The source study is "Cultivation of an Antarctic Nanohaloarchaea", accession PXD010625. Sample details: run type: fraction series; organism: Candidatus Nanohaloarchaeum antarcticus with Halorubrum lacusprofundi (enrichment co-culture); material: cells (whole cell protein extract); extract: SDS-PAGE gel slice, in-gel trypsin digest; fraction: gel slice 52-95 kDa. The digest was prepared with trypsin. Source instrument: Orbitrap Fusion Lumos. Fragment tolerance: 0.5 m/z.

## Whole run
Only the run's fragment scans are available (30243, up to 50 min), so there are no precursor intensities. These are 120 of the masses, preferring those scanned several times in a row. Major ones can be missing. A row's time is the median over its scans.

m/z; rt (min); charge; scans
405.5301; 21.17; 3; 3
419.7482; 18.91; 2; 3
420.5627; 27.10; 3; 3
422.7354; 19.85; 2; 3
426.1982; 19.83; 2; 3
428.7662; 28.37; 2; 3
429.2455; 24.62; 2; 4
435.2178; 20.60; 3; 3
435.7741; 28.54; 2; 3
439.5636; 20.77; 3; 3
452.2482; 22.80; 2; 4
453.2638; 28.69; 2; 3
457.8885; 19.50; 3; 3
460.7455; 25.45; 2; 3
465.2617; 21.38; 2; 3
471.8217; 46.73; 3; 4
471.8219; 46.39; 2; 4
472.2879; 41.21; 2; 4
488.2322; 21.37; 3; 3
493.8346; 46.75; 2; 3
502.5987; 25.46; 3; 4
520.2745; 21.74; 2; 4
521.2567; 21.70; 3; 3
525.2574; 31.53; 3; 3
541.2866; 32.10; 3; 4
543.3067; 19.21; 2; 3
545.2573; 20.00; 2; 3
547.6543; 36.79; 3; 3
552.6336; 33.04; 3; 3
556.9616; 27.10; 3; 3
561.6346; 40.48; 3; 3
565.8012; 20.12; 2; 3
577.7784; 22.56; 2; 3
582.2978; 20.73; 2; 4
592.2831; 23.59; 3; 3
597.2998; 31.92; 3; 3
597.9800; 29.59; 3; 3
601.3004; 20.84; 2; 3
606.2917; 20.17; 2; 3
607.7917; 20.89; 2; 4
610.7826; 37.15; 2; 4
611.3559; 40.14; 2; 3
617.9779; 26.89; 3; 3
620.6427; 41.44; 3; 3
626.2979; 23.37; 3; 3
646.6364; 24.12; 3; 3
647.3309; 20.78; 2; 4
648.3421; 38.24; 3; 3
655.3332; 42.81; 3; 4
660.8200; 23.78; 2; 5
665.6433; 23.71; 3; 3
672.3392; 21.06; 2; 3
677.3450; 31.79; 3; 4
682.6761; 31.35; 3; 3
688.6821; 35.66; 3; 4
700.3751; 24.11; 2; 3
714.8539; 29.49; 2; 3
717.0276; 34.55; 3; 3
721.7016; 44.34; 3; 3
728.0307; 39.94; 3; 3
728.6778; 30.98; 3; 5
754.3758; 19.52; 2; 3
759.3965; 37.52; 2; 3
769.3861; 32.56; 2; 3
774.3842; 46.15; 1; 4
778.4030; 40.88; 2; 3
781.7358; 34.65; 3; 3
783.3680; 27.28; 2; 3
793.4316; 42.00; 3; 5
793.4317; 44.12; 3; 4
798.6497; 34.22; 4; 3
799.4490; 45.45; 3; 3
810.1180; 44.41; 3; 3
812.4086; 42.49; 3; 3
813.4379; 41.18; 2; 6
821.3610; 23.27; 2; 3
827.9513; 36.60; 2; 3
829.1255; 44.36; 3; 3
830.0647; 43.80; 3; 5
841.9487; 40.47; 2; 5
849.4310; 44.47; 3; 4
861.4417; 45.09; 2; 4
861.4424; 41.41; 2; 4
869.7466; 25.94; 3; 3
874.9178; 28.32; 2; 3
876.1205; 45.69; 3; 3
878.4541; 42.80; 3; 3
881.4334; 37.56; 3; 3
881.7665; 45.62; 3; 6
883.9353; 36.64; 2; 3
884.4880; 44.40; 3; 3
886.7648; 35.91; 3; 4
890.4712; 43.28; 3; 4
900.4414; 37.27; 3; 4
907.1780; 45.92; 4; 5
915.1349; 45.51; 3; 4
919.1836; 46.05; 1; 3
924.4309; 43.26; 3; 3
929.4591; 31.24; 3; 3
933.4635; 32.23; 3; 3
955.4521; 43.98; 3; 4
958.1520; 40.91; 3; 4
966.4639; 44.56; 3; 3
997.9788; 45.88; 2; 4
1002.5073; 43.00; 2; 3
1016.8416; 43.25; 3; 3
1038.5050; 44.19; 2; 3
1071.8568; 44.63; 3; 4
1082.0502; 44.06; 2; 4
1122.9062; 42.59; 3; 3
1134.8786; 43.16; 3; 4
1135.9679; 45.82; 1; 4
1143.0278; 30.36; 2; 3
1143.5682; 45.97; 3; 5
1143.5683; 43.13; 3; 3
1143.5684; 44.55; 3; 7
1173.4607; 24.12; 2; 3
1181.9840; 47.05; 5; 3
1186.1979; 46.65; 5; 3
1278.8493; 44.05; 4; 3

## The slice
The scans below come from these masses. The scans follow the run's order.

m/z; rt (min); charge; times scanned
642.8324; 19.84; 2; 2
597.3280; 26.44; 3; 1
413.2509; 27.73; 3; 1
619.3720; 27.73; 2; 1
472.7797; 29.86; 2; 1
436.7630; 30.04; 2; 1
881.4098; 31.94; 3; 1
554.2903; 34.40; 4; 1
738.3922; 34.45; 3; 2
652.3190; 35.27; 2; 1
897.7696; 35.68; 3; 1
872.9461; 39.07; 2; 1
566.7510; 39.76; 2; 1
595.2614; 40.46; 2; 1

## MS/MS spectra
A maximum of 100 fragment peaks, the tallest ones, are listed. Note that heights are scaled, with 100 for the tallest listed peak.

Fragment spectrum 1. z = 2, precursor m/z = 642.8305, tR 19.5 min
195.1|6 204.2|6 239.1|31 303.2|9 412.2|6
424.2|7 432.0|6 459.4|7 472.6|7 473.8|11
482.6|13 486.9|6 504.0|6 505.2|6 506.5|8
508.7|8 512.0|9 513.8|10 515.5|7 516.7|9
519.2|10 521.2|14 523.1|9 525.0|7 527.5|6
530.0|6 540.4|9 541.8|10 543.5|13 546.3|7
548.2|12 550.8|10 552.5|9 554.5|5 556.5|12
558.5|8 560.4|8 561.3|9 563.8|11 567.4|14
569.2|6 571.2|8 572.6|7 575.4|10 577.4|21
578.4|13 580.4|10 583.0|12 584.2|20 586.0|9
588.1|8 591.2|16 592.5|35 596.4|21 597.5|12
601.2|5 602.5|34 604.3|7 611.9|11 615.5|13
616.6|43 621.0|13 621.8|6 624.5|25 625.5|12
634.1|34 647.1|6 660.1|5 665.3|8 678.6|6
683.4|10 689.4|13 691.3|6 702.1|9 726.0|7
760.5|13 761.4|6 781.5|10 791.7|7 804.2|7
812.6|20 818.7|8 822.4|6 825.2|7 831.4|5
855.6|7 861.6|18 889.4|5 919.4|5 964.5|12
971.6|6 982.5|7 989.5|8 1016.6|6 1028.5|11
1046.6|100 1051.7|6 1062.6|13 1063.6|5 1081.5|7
Matches:
- THGQTASPTTVGK (confidence 99%)
Fragment ions: [(204.2, "y(2)"), (239.1, "b(2)"), (303.2, "y(3)"), (424.2, "b(4)"), (592.5, "y(12) 2+"), (596.4, "b(6)"), (602.5, "y(6)"), (634.1, "parent-H2O 2+"), (665.3, "b(7)-H2O"), (683.4, "b(7)"), (689.4, "y(7)"), (760.5, "y(8)"), (761.4, "y(8) isotope"), (861.6, "y(9)"), (964.5, "b(10)-H2O"), (971.6, "y(10)-H2O"), (982.5, "b(10)"), (989.5, "y(10)"), (1046.6, "y(11)"), (1081.5, "b(11)")]

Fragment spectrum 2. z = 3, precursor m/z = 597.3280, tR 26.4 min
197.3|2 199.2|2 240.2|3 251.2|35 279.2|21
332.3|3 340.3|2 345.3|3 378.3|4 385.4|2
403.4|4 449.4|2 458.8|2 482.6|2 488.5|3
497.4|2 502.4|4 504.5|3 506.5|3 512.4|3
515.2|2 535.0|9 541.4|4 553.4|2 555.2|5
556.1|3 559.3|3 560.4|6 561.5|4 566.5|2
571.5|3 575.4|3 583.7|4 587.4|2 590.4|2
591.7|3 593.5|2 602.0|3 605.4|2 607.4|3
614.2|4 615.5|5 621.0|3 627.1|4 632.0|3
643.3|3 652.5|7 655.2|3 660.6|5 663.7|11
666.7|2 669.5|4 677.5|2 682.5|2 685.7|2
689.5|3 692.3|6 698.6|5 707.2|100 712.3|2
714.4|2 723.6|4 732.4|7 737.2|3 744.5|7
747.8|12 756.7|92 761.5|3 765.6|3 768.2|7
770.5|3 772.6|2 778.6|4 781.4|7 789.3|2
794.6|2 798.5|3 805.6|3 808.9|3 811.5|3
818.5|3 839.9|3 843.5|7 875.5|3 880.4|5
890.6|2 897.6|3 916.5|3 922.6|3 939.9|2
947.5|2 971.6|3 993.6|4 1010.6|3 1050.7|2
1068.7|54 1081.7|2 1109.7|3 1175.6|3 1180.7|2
Matches:
- DYVSEKPQVEIVAGKK (confidence 99%)
Fragment ions: [(251.2, "a(2)"), (279.2, "b(2)"), (332.3, "y(3)"), (378.3, "b(3)"), (403.4, "y(4)"), (502.4, "y(5)"), (535.0, "y(10) 2+"), (615.5, "y(6)"), (663.7, "y(12) 2+"), (707.2, "y(13) 2+"), (744.5, "y(7)"), (747.8, "y(14)-H2O 2+ or y(14)-NH3 2+"), (756.7, "y(14) 2+"), (843.5, "y(8)"), (947.5, "b(8)"), (971.6, "y(9)"), (1068.7, "y(10)"), (1175.6, "b(10)")]

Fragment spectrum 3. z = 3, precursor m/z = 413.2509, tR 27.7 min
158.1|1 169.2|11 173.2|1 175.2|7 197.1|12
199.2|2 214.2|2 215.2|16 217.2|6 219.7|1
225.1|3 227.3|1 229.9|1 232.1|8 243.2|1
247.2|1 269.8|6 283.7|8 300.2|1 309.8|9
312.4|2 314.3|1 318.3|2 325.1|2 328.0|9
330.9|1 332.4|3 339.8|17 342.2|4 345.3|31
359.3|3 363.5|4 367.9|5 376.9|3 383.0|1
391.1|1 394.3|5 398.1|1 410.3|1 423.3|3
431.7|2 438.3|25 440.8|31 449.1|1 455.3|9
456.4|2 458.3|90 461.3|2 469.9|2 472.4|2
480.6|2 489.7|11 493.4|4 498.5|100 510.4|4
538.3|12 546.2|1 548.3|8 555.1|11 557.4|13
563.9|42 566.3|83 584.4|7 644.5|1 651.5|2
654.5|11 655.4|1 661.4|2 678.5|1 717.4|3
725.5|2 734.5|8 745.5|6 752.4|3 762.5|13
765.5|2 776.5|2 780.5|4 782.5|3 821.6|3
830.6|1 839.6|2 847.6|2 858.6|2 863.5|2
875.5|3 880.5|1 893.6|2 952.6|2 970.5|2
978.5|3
Matches:
- EIGRQPVLLGR (confidence 99%)
Fragment ions: [(175.2, "y(1)"), (215.2, "a(2) or y(2)-NH3"), (225.1, "b(2)-H2O"), (232.1, "y(2)"), (283.7, "b(5)-H2O 2+"), (328.0, "y(6) 2+"), (345.3, "y(3)"), (438.3, "b(4)-H2O or b(8)-H2O 2+"), (458.3, "y(4)"), (498.5, "y(9) 2+"), (555.1, "y(10) 2+"), (557.4, "y(5)"), (566.3, "b(5)-H2O"), (584.4, "b(5)"), (654.5, "y(6)"), (655.4, "y(6) isotope"), (762.5, "b(7)-H2O"), (765.5, "y(7)-NH3"), (780.5, "b(7)"), (782.5, "y(7)"), (875.5, "b(8)-H2O")]

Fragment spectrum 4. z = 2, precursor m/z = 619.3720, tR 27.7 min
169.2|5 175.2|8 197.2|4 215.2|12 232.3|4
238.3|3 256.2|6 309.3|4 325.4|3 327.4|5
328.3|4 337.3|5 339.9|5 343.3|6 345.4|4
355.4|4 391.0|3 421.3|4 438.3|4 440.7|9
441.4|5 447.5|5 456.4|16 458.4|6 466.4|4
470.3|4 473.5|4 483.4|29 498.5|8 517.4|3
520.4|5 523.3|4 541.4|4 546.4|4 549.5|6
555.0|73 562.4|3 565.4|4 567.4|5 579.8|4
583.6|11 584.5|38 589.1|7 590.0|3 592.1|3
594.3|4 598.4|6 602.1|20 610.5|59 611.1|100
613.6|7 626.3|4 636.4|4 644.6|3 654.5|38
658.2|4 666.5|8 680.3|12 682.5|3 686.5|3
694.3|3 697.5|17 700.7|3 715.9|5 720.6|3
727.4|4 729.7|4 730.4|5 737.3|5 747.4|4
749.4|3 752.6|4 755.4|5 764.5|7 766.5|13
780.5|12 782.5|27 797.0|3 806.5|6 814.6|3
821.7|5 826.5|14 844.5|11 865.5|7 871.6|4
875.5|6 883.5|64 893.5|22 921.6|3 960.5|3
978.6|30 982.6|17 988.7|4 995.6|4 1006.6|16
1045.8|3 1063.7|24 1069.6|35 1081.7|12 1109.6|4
The same neutral mass as scan 3, in a different charge state and at about the same time. Shared peaks include that scan's y(1), y(2), y(3), y(4), y(6), y(7), y(9) 2+ and y(10) 2+.
Matches:
- EIGRQPVLLGR (confidence 99%)
Fragment ions: [(175.2, "y(1)"), (215.2, "a(2) or y(2)-NH3"), (232.3, "y(2)"), (345.4, "y(3)"), (438.3, "b(4)-H2O"), (456.4, "b(4)"), (458.4, "y(4)"), (498.5, "y(9) 2+"), (555.0, "y(10) 2+"), (584.5, "b(5)"), (610.5, "parent-H2O 2+"), (654.5, "y(6)"), (780.5, "b(7)"), (782.5, "y(7)"), (875.5, "b(8)-H2O"), (893.5, "b(8)"), (921.6, "y(8)-NH3"), (988.7, "b(9)-H2O"), (995.6, "y(9)"), (1006.6, "b(9)"), (1063.7, "b(10)")]

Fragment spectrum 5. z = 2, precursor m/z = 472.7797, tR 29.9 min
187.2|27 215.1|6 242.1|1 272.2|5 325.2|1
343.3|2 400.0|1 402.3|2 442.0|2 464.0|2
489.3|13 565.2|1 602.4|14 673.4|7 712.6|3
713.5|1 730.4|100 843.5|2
Matches:
- TLGALSLNR (confidence 99%)
Fragment ions: [(187.2, "a(2)"), (215.1, "b(2)"), (325.2, "b(4)-H2O"), (343.3, "b(4)"), (402.3, "y(3)"), (489.3, "y(4)"), (602.4, "y(5)"), (673.4, "y(6)"), (712.6, "y(7)-H2O"), (730.4, "y(7)"), (843.5, "y(8)")]

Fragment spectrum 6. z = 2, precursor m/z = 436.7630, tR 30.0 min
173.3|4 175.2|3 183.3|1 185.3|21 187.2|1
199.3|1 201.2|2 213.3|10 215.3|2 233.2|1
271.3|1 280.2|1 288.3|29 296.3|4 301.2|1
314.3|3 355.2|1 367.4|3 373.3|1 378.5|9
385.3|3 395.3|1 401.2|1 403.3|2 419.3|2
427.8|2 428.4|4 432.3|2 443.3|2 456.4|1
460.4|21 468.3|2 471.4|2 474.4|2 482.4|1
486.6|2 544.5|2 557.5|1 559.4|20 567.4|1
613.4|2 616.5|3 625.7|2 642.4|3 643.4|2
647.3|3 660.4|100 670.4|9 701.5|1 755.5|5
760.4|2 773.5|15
Matches:
- VLTVGDLR (confidence 99%)
Fragment ions: [(175.2, "y(1)"), (185.3, "a(2)"), (213.3, "b(2)"), (288.3, "y(2)"), (296.3, "b(3)-H2O"), (314.3, "b(3)"), (378.5, "y(7)-H2O 2+"), (427.8, "parent-H2O 2+"), (443.3, "y(4)-NH3"), (460.4, "y(4)"), (559.4, "y(5)"), (642.4, "y(6)-H2O"), (660.4, "y(6)"), (670.4, "a(7)"), (755.5, "y(7)-H2O"), (773.5, "y(7)")]

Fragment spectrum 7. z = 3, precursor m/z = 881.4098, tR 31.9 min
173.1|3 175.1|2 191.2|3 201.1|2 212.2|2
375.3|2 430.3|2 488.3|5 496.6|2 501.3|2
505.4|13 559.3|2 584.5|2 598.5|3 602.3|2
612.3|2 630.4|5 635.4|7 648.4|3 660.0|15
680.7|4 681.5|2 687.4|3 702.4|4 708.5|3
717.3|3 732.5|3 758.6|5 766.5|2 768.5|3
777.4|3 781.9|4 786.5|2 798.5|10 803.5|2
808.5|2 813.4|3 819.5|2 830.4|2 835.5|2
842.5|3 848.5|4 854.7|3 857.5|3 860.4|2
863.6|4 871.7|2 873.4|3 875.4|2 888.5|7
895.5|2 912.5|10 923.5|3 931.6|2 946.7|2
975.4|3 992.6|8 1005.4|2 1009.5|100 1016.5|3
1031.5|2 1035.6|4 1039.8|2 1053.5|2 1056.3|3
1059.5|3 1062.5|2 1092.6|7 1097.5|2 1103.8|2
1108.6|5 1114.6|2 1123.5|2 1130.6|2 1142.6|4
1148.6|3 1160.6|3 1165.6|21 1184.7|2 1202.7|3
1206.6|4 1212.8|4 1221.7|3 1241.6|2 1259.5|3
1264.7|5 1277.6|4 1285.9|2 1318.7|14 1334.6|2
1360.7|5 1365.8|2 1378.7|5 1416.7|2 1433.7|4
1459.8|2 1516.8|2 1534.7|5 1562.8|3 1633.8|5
Matches:
- AFGGDAEEAKDDATVGVPNYFGQQR (confidence 99%)
Fragment ions: [(175.1, "y(1)"), (191.2, "a(2)"), (430.3, "b(5)-H2O"), (488.3, "y(4)"), (505.4, "y(8) 2+"), (635.4, "y(5)"), (648.4, "b(7)"), (660.0, "y(18)-H2O 3+ or y(18)-NH3 3+"), (777.4, "b(8)"), (798.5, "y(6)"), (830.4, "b(9)-H2O"), (848.5, "b(9)"), (895.5, "y(7)-NH3"), (912.5, "y(7)"), (1009.5, "y(8)"), (1062.5, "y(19) 2+"), (1108.6, "y(9)"), (1148.6, "y(10)-NH3"), (1165.6, "y(10)"), (1206.6, "b(12)"), (1259.5, "b(13)-H2O"), (1264.7, "y(11)"), (1277.6, "b(13)"), (1360.7, "b(14)-H2O"), (1365.8, "y(12)"), (1378.7, "b(14)"), (1516.8, "b(16)-H2O"), (1534.7, "b(16)"), (1633.8, "b(17)")]

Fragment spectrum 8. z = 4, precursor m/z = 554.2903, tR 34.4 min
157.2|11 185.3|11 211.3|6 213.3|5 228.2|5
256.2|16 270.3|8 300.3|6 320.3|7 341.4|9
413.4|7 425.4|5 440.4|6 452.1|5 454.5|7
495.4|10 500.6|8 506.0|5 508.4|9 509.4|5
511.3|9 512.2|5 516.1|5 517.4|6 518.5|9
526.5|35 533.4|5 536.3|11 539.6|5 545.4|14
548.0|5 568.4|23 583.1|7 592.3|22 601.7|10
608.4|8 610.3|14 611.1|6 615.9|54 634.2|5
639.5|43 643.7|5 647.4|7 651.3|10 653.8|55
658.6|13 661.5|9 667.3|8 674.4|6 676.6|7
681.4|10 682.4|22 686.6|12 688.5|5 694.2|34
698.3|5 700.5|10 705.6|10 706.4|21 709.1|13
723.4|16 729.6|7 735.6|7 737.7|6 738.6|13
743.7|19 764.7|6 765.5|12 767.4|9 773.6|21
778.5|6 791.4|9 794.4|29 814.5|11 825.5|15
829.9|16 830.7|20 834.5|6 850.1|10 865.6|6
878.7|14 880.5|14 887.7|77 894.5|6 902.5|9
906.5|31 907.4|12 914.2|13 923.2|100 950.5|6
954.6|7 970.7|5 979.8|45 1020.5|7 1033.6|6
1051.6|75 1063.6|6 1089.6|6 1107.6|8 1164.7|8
Matches:
- VGVLADLEDHIPESVAGHGVAK via the M+1 peak (confidence 90%)
Fragment ions: [(157.2, "b(2)"), (228.2, "a(3)"), (256.2, "b(3)"), (300.3, "y(3)-NH3"), (320.3, "y(7) 2+"), (413.4, "y(9) 2+"), (440.4, "b(5)"), (511.3, "y(5)"), (526.5, "y(11) 2+"), (568.4, "y(6)"), (583.1, "y(12) 2+"), (592.3, "y(17) 3+"), (615.9, "y(18) 3+"), (639.5, "y(7)"), (651.3, "y(13) 2+"), (653.8, "y(19) 3+"), (705.6, "y(21) 3+"), (709.1, "y(14) 2+"), (738.6, "y(8) or b(14) 2+"), (773.6, "y(15) 2+"), (814.5, "b(16)-H2O 2+"), (825.5, "y(9)"), (829.9, "y(16) 2+"), (887.7, "y(17) 2+"), (894.5, "b(9)-H2O"), (914.2, "y(18)-H2O 2+"), (923.2, "y(18) 2+"), (954.6, "y(10)"), (979.8, "y(19) 2+"), (1033.6, "y(11)-H2O"), (1051.6, "y(11)"), (1164.7, "y(12)")]

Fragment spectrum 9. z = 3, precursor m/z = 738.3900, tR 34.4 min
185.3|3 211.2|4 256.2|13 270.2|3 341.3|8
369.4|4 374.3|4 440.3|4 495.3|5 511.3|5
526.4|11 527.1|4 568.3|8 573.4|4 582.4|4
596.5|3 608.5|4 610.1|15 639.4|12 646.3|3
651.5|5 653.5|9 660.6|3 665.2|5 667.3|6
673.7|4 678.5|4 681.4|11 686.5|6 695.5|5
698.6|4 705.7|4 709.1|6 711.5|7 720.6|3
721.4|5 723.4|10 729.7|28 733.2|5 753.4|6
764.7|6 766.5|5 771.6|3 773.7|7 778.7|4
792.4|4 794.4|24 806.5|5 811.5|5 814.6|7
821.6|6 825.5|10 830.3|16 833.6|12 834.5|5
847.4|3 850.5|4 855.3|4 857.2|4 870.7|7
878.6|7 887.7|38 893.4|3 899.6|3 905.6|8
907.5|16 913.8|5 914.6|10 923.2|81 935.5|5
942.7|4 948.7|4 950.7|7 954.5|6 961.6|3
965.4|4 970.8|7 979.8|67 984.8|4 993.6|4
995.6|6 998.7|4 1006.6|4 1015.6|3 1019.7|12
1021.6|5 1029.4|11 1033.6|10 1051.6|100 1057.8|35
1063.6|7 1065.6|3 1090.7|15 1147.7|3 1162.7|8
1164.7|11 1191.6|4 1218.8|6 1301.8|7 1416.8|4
Matches:
- VGVLADLEDHIPESVAGHGVAK (confidence 99%)
Fragment ions: [(256.2, "b(3)"), (369.4, "b(4)"), (374.3, "y(4)"), (440.3, "b(5)"), (511.3, "y(5)"), (526.4, "y(11) 2+"), (568.3, "y(6)"), (639.4, "y(7)"), (653.5, "y(19) 3+"), (709.1, "y(14) 2+"), (721.4, "y(8)-NH3"), (825.5, "y(9)"), (830.3, "y(16) 2+"), (887.7, "y(17) 2+"), (923.2, "y(18) 2+"), (954.5, "y(10)"), (979.8, "y(19) 2+"), (1029.4, "y(20) 2+"), (1051.6, "y(11)"), (1057.8, "y(21) 2+"), (1162.7, "b(11)"), (1164.7, "y(12)"), (1301.8, "y(13)"), (1416.8, "y(14)")]

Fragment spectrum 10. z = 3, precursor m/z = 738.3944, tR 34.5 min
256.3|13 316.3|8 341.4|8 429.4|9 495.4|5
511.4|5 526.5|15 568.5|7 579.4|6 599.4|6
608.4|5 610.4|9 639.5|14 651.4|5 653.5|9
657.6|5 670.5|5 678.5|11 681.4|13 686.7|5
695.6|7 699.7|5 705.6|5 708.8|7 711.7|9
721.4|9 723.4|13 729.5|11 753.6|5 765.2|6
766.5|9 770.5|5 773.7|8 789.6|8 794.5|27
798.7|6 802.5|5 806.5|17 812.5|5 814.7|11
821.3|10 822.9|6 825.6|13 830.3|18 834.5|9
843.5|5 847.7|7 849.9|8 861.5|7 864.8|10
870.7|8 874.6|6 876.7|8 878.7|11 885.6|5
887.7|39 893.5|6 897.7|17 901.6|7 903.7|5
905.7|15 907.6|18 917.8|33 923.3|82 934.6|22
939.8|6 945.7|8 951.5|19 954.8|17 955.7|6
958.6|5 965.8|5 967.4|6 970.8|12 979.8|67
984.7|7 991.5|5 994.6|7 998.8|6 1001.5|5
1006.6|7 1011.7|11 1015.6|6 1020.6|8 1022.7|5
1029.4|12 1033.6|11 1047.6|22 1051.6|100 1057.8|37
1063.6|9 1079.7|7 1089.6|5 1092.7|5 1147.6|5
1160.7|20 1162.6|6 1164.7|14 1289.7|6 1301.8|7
The same precursor as scan 9 and at about the same time. Shared peaks include scan 9's y(13), y(16) 2+, y(17) 2+, y(18) 2+, y(19) 2+, y(19) 3+, y(20) 2+ and y(21) 2+.
Matches:
- VGVLADLEDHIPESVAGHGVAK (confidence 90%)
Fragment ions: [(256.3, "b(3)"), (341.4, "a(4)"), (511.4, "y(5)"), (526.5, "y(11) 2+"), (568.5, "y(6)"), (639.5, "y(7)"), (653.5, "y(19) 3+"), (729.5, "b(14)-H2O 2+"), (773.7, "y(15) 2+"), (814.7, "b(16)-H2O 2+"), (825.6, "y(9)"), (830.3, "y(16) 2+"), (878.7, "y(17)-H2O 2+"), (887.7, "y(17) 2+"), (923.3, "y(18) 2+"), (954.8, "y(10)"), (955.7, "y(10) isotope"), (970.8, "y(19)-H2O 2+"), (979.8, "y(19) 2+"), (998.8, "b(20) 2+"), (1029.4, "y(20) 2+"), (1051.6, "y(11)"), (1057.8, "y(21) 2+"), (1162.6, "b(11)"), (1164.7, "y(12)"), (1301.8, "y(13)")]

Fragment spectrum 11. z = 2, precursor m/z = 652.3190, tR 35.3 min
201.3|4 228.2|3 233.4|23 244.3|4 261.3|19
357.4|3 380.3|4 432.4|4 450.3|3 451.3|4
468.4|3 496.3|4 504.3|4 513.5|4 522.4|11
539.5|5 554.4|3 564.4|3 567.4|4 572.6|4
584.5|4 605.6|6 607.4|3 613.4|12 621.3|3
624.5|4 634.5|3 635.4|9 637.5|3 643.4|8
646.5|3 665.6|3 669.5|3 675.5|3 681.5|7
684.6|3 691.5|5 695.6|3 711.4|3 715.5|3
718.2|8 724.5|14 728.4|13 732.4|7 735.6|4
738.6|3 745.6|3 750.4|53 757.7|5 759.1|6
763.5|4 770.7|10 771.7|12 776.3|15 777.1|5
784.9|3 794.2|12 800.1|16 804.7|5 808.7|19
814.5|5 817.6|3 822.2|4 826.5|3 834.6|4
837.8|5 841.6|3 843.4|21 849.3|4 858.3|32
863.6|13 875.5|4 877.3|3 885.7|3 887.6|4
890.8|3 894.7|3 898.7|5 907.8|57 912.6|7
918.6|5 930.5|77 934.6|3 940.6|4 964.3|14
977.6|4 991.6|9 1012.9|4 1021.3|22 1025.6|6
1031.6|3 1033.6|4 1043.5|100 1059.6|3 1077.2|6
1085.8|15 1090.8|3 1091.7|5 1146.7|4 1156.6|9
Matches:
- FLLSDDYQFR (confidence 99%)
Fragment ions: [(233.4, "a(2)"), (261.3, "b(2)"), (450.3, "y(3)"), (522.4, "y(8) 2+"), (613.4, "y(4)"), (643.4, "parent-H2O 2+"), (691.5, "b(6)"), (728.4, "y(5)"), (843.4, "y(6)"), (930.5, "y(7)"), (1025.6, "y(8)-H2O"), (1043.5, "y(8)"), (1156.6, "y(9)")]

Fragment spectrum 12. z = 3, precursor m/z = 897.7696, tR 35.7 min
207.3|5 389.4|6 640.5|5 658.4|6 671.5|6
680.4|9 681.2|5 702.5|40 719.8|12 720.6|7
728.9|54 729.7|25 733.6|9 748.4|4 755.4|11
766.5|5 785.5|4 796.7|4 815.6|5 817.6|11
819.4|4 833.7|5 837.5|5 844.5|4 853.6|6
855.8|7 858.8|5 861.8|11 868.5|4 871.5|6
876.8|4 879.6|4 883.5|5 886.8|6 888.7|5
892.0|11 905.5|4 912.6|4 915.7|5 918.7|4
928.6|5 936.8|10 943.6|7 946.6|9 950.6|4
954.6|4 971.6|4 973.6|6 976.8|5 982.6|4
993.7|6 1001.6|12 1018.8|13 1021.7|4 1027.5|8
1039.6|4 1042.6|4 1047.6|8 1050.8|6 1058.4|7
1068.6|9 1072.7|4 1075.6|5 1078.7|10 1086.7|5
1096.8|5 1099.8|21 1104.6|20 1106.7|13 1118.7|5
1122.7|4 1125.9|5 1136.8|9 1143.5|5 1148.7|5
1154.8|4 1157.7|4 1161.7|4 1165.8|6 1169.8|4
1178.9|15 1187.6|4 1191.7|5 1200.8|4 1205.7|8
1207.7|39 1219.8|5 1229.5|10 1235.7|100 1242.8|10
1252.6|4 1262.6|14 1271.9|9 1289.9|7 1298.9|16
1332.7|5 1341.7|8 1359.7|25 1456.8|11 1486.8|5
Matches:
- SFWGVRPLYEPPGTGTEDPTDITR (confidence 98%)
Fragment ions: [(207.3, "a(2)"), (389.4, "y(3)"), (680.4, "y(13) 2+"), (702.5, "y(6)"), (728.9, "y(14) 2+"), (733.6, "b(6)"), (817.6, "y(7)"), (892.0, "parent-H2O 3+"), (928.6, "y(8)-H2O"), (943.6, "b(8)"), (946.6, "y(8)"), (1047.6, "y(9)"), (1078.7, "a(9)"), (1104.6, "y(10)"), (1106.7, "b(9)"), (1187.6, "y(11)-H2O"), (1205.7, "y(11)"), (1207.7, "a(10)"), (1229.5, "y(22) 2+"), (1235.7, "b(10)"), (1262.6, "y(12)"), (1332.7, "b(11)"), (1341.7, "y(13)-H2O"), (1359.7, "y(13)"), (1456.8, "y(14)"), (1486.8, "b(13)")]

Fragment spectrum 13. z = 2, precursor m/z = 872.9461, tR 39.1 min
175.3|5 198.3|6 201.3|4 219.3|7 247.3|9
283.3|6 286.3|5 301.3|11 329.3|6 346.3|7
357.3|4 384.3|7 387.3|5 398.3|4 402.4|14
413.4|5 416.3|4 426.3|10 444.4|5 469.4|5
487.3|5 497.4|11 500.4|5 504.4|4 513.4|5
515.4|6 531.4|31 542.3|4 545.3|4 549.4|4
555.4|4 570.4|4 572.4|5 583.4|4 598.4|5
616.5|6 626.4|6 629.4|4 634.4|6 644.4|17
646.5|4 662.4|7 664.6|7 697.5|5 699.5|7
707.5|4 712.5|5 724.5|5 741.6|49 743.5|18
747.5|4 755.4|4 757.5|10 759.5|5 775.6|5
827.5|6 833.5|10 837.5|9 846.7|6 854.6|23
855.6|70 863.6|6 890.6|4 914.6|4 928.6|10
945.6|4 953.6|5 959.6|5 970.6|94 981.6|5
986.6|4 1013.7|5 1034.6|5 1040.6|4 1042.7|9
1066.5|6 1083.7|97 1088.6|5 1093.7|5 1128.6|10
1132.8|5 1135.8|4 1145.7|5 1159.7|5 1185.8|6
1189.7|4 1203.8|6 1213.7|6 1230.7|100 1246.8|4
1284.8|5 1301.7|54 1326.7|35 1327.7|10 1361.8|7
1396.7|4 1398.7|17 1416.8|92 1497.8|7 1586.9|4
Matches:
- GTGIDAFIDNPIENLR (confidence 99%)
Fragment ions: [(175.3, "y(1)"), (198.3, "b(3)-H2O"), (301.3, "a(4)"), (329.3, "b(4)"), (384.3, "y(3)-H2O"), (402.4, "y(3)"), (416.3, "a(5)"), (426.3, "b(5)-H2O"), (444.4, "b(5)"), (487.3, "a(6)"), (497.4, "b(6)-H2O"), (513.4, "y(4)-H2O"), (515.4, "b(6)"), (531.4, "y(4)"), (542.3, "y(9) 2+"), (626.4, "y(5)-H2O"), (634.4, "a(7)"), (644.4, "y(5) or b(7)-H2O"), (662.4, "b(7)"), (724.5, "y(6)-NH3"), (741.6, "y(6)"), (747.5, "a(8)"), (757.5, "b(8)-H2O"), (775.6, "b(8)"), (837.5, "y(7)-H2O"), (855.6, "y(7)"), (890.6, "b(9)"), (953.6, "y(8)-NH3"), (970.6, "y(8)"), (986.6, "b(10)-H2O"), (1083.7, "y(9)"), (1213.7, "y(10)-NH3"), (1230.7, "y(10)"), (1284.8, "y(11)-NH3"), (1301.7, "y(11)"), (1326.7, "b(13)-NH3"), (1327.7, "b(13)-NH3 isotope"), (1398.7, "y(12)-H2O"), (1416.8, "y(12)"), (1586.9, "y(14)")]

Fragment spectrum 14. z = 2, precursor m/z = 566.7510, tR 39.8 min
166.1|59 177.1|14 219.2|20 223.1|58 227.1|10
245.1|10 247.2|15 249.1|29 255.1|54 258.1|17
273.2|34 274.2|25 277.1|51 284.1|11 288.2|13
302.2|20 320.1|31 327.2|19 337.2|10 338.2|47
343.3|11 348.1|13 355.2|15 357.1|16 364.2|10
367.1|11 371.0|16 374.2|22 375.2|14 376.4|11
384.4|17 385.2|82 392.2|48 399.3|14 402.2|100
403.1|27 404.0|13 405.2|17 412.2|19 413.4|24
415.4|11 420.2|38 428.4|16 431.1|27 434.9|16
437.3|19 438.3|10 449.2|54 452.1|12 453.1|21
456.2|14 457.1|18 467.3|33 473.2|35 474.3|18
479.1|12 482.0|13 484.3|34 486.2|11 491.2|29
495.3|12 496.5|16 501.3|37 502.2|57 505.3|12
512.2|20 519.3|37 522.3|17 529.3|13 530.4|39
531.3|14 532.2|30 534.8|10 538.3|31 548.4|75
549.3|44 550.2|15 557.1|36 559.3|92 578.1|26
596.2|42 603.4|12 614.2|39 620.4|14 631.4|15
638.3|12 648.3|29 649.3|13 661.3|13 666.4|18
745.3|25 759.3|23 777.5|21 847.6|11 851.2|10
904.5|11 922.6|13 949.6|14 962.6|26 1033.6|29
Matches:
- NGTFVFEDGF (confidence 99%)
Fragment ions: [(166.1, "y(1)"), (223.1, "y(2)"), (245.1, "a(3)"), (255.1, "b(3)-H2O"), (273.2, "b(3)"), (338.2, "y(3)"), (392.2, "a(4)"), (402.2, "b(4)-H2O"), (420.2, "b(4)"), (467.3, "y(4)"), (519.3, "b(5)"), (614.2, "y(5)"), (648.3, "b(6)-H2O"), (666.4, "b(6)")]

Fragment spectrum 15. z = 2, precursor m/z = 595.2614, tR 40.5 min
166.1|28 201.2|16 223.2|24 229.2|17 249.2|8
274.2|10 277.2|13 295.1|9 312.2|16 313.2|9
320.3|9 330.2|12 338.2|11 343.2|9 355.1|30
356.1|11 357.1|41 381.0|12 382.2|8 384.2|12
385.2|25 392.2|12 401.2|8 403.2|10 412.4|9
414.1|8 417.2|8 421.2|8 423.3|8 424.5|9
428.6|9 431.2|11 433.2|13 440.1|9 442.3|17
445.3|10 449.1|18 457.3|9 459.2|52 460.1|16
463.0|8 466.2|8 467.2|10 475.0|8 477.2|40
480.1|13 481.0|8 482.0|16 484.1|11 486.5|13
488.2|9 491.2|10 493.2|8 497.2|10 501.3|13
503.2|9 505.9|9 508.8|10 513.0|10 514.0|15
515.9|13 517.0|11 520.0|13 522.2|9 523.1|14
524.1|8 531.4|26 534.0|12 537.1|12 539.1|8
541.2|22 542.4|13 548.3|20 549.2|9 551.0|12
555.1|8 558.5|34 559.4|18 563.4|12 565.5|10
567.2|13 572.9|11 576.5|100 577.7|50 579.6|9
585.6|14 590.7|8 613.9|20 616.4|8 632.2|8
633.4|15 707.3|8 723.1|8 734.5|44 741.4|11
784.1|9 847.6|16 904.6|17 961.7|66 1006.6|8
Relative to scan 14, this peptide measures about 57.02 Da heavier. The peaks in common include that scan's y(1), y(2), y(3) and y(4). Moved by the same mass: that scan's b(3) to 330.2, b(4) to 477.2, b(5) to 576.5.
Matches:
- [Carbamidomethyl]-NGTFVFEDGF (confidence 75%)
Fragment ions: [(166.1, "y(1)"), (201.2, "a(2)"), (223.2, "y(2)"), (229.2, "b(2)"), (312.2, "b(3)-H2O"), (330.2, "b(3)"), (338.2, "y(3)"), (459.2, "b(4)-H2O"), (460.1, "b(4)-H2O isotope"), (467.2, "y(4)"), (477.2, "b(4)"), (576.5, "b(5)"), (577.7, "b(5) isotope"), (961.7, "y(8)"), (1006.6, "b(9)-H2O")]

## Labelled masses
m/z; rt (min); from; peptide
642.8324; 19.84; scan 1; THGQTASPTTVGK
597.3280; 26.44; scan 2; DYVSEKPQVEIVAGKK
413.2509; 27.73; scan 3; EIGRQPVLLGR
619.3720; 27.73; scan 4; EIGRQPVLLGR
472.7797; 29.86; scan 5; TLGALSLNR
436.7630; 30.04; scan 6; VLTVGDLR
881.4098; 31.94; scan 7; AFGGDAEEAKDDATVGVPNYFGQQR
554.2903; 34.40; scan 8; VGVLADLEDHIPESVAGHGVAK via the M+1 peak
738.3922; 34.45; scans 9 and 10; VGVLADLEDHIPESVAGHGVAK
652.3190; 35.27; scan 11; FLLSDDYQFR
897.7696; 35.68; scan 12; SFWGVRPLYEPPGTGTEDPTDITR
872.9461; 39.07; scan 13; GTGIDAFIDNPIENLR
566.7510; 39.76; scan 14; NGTFVFEDGF
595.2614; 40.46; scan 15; [Carbamidomethyl]-NGTFVFEDGF (uncertain)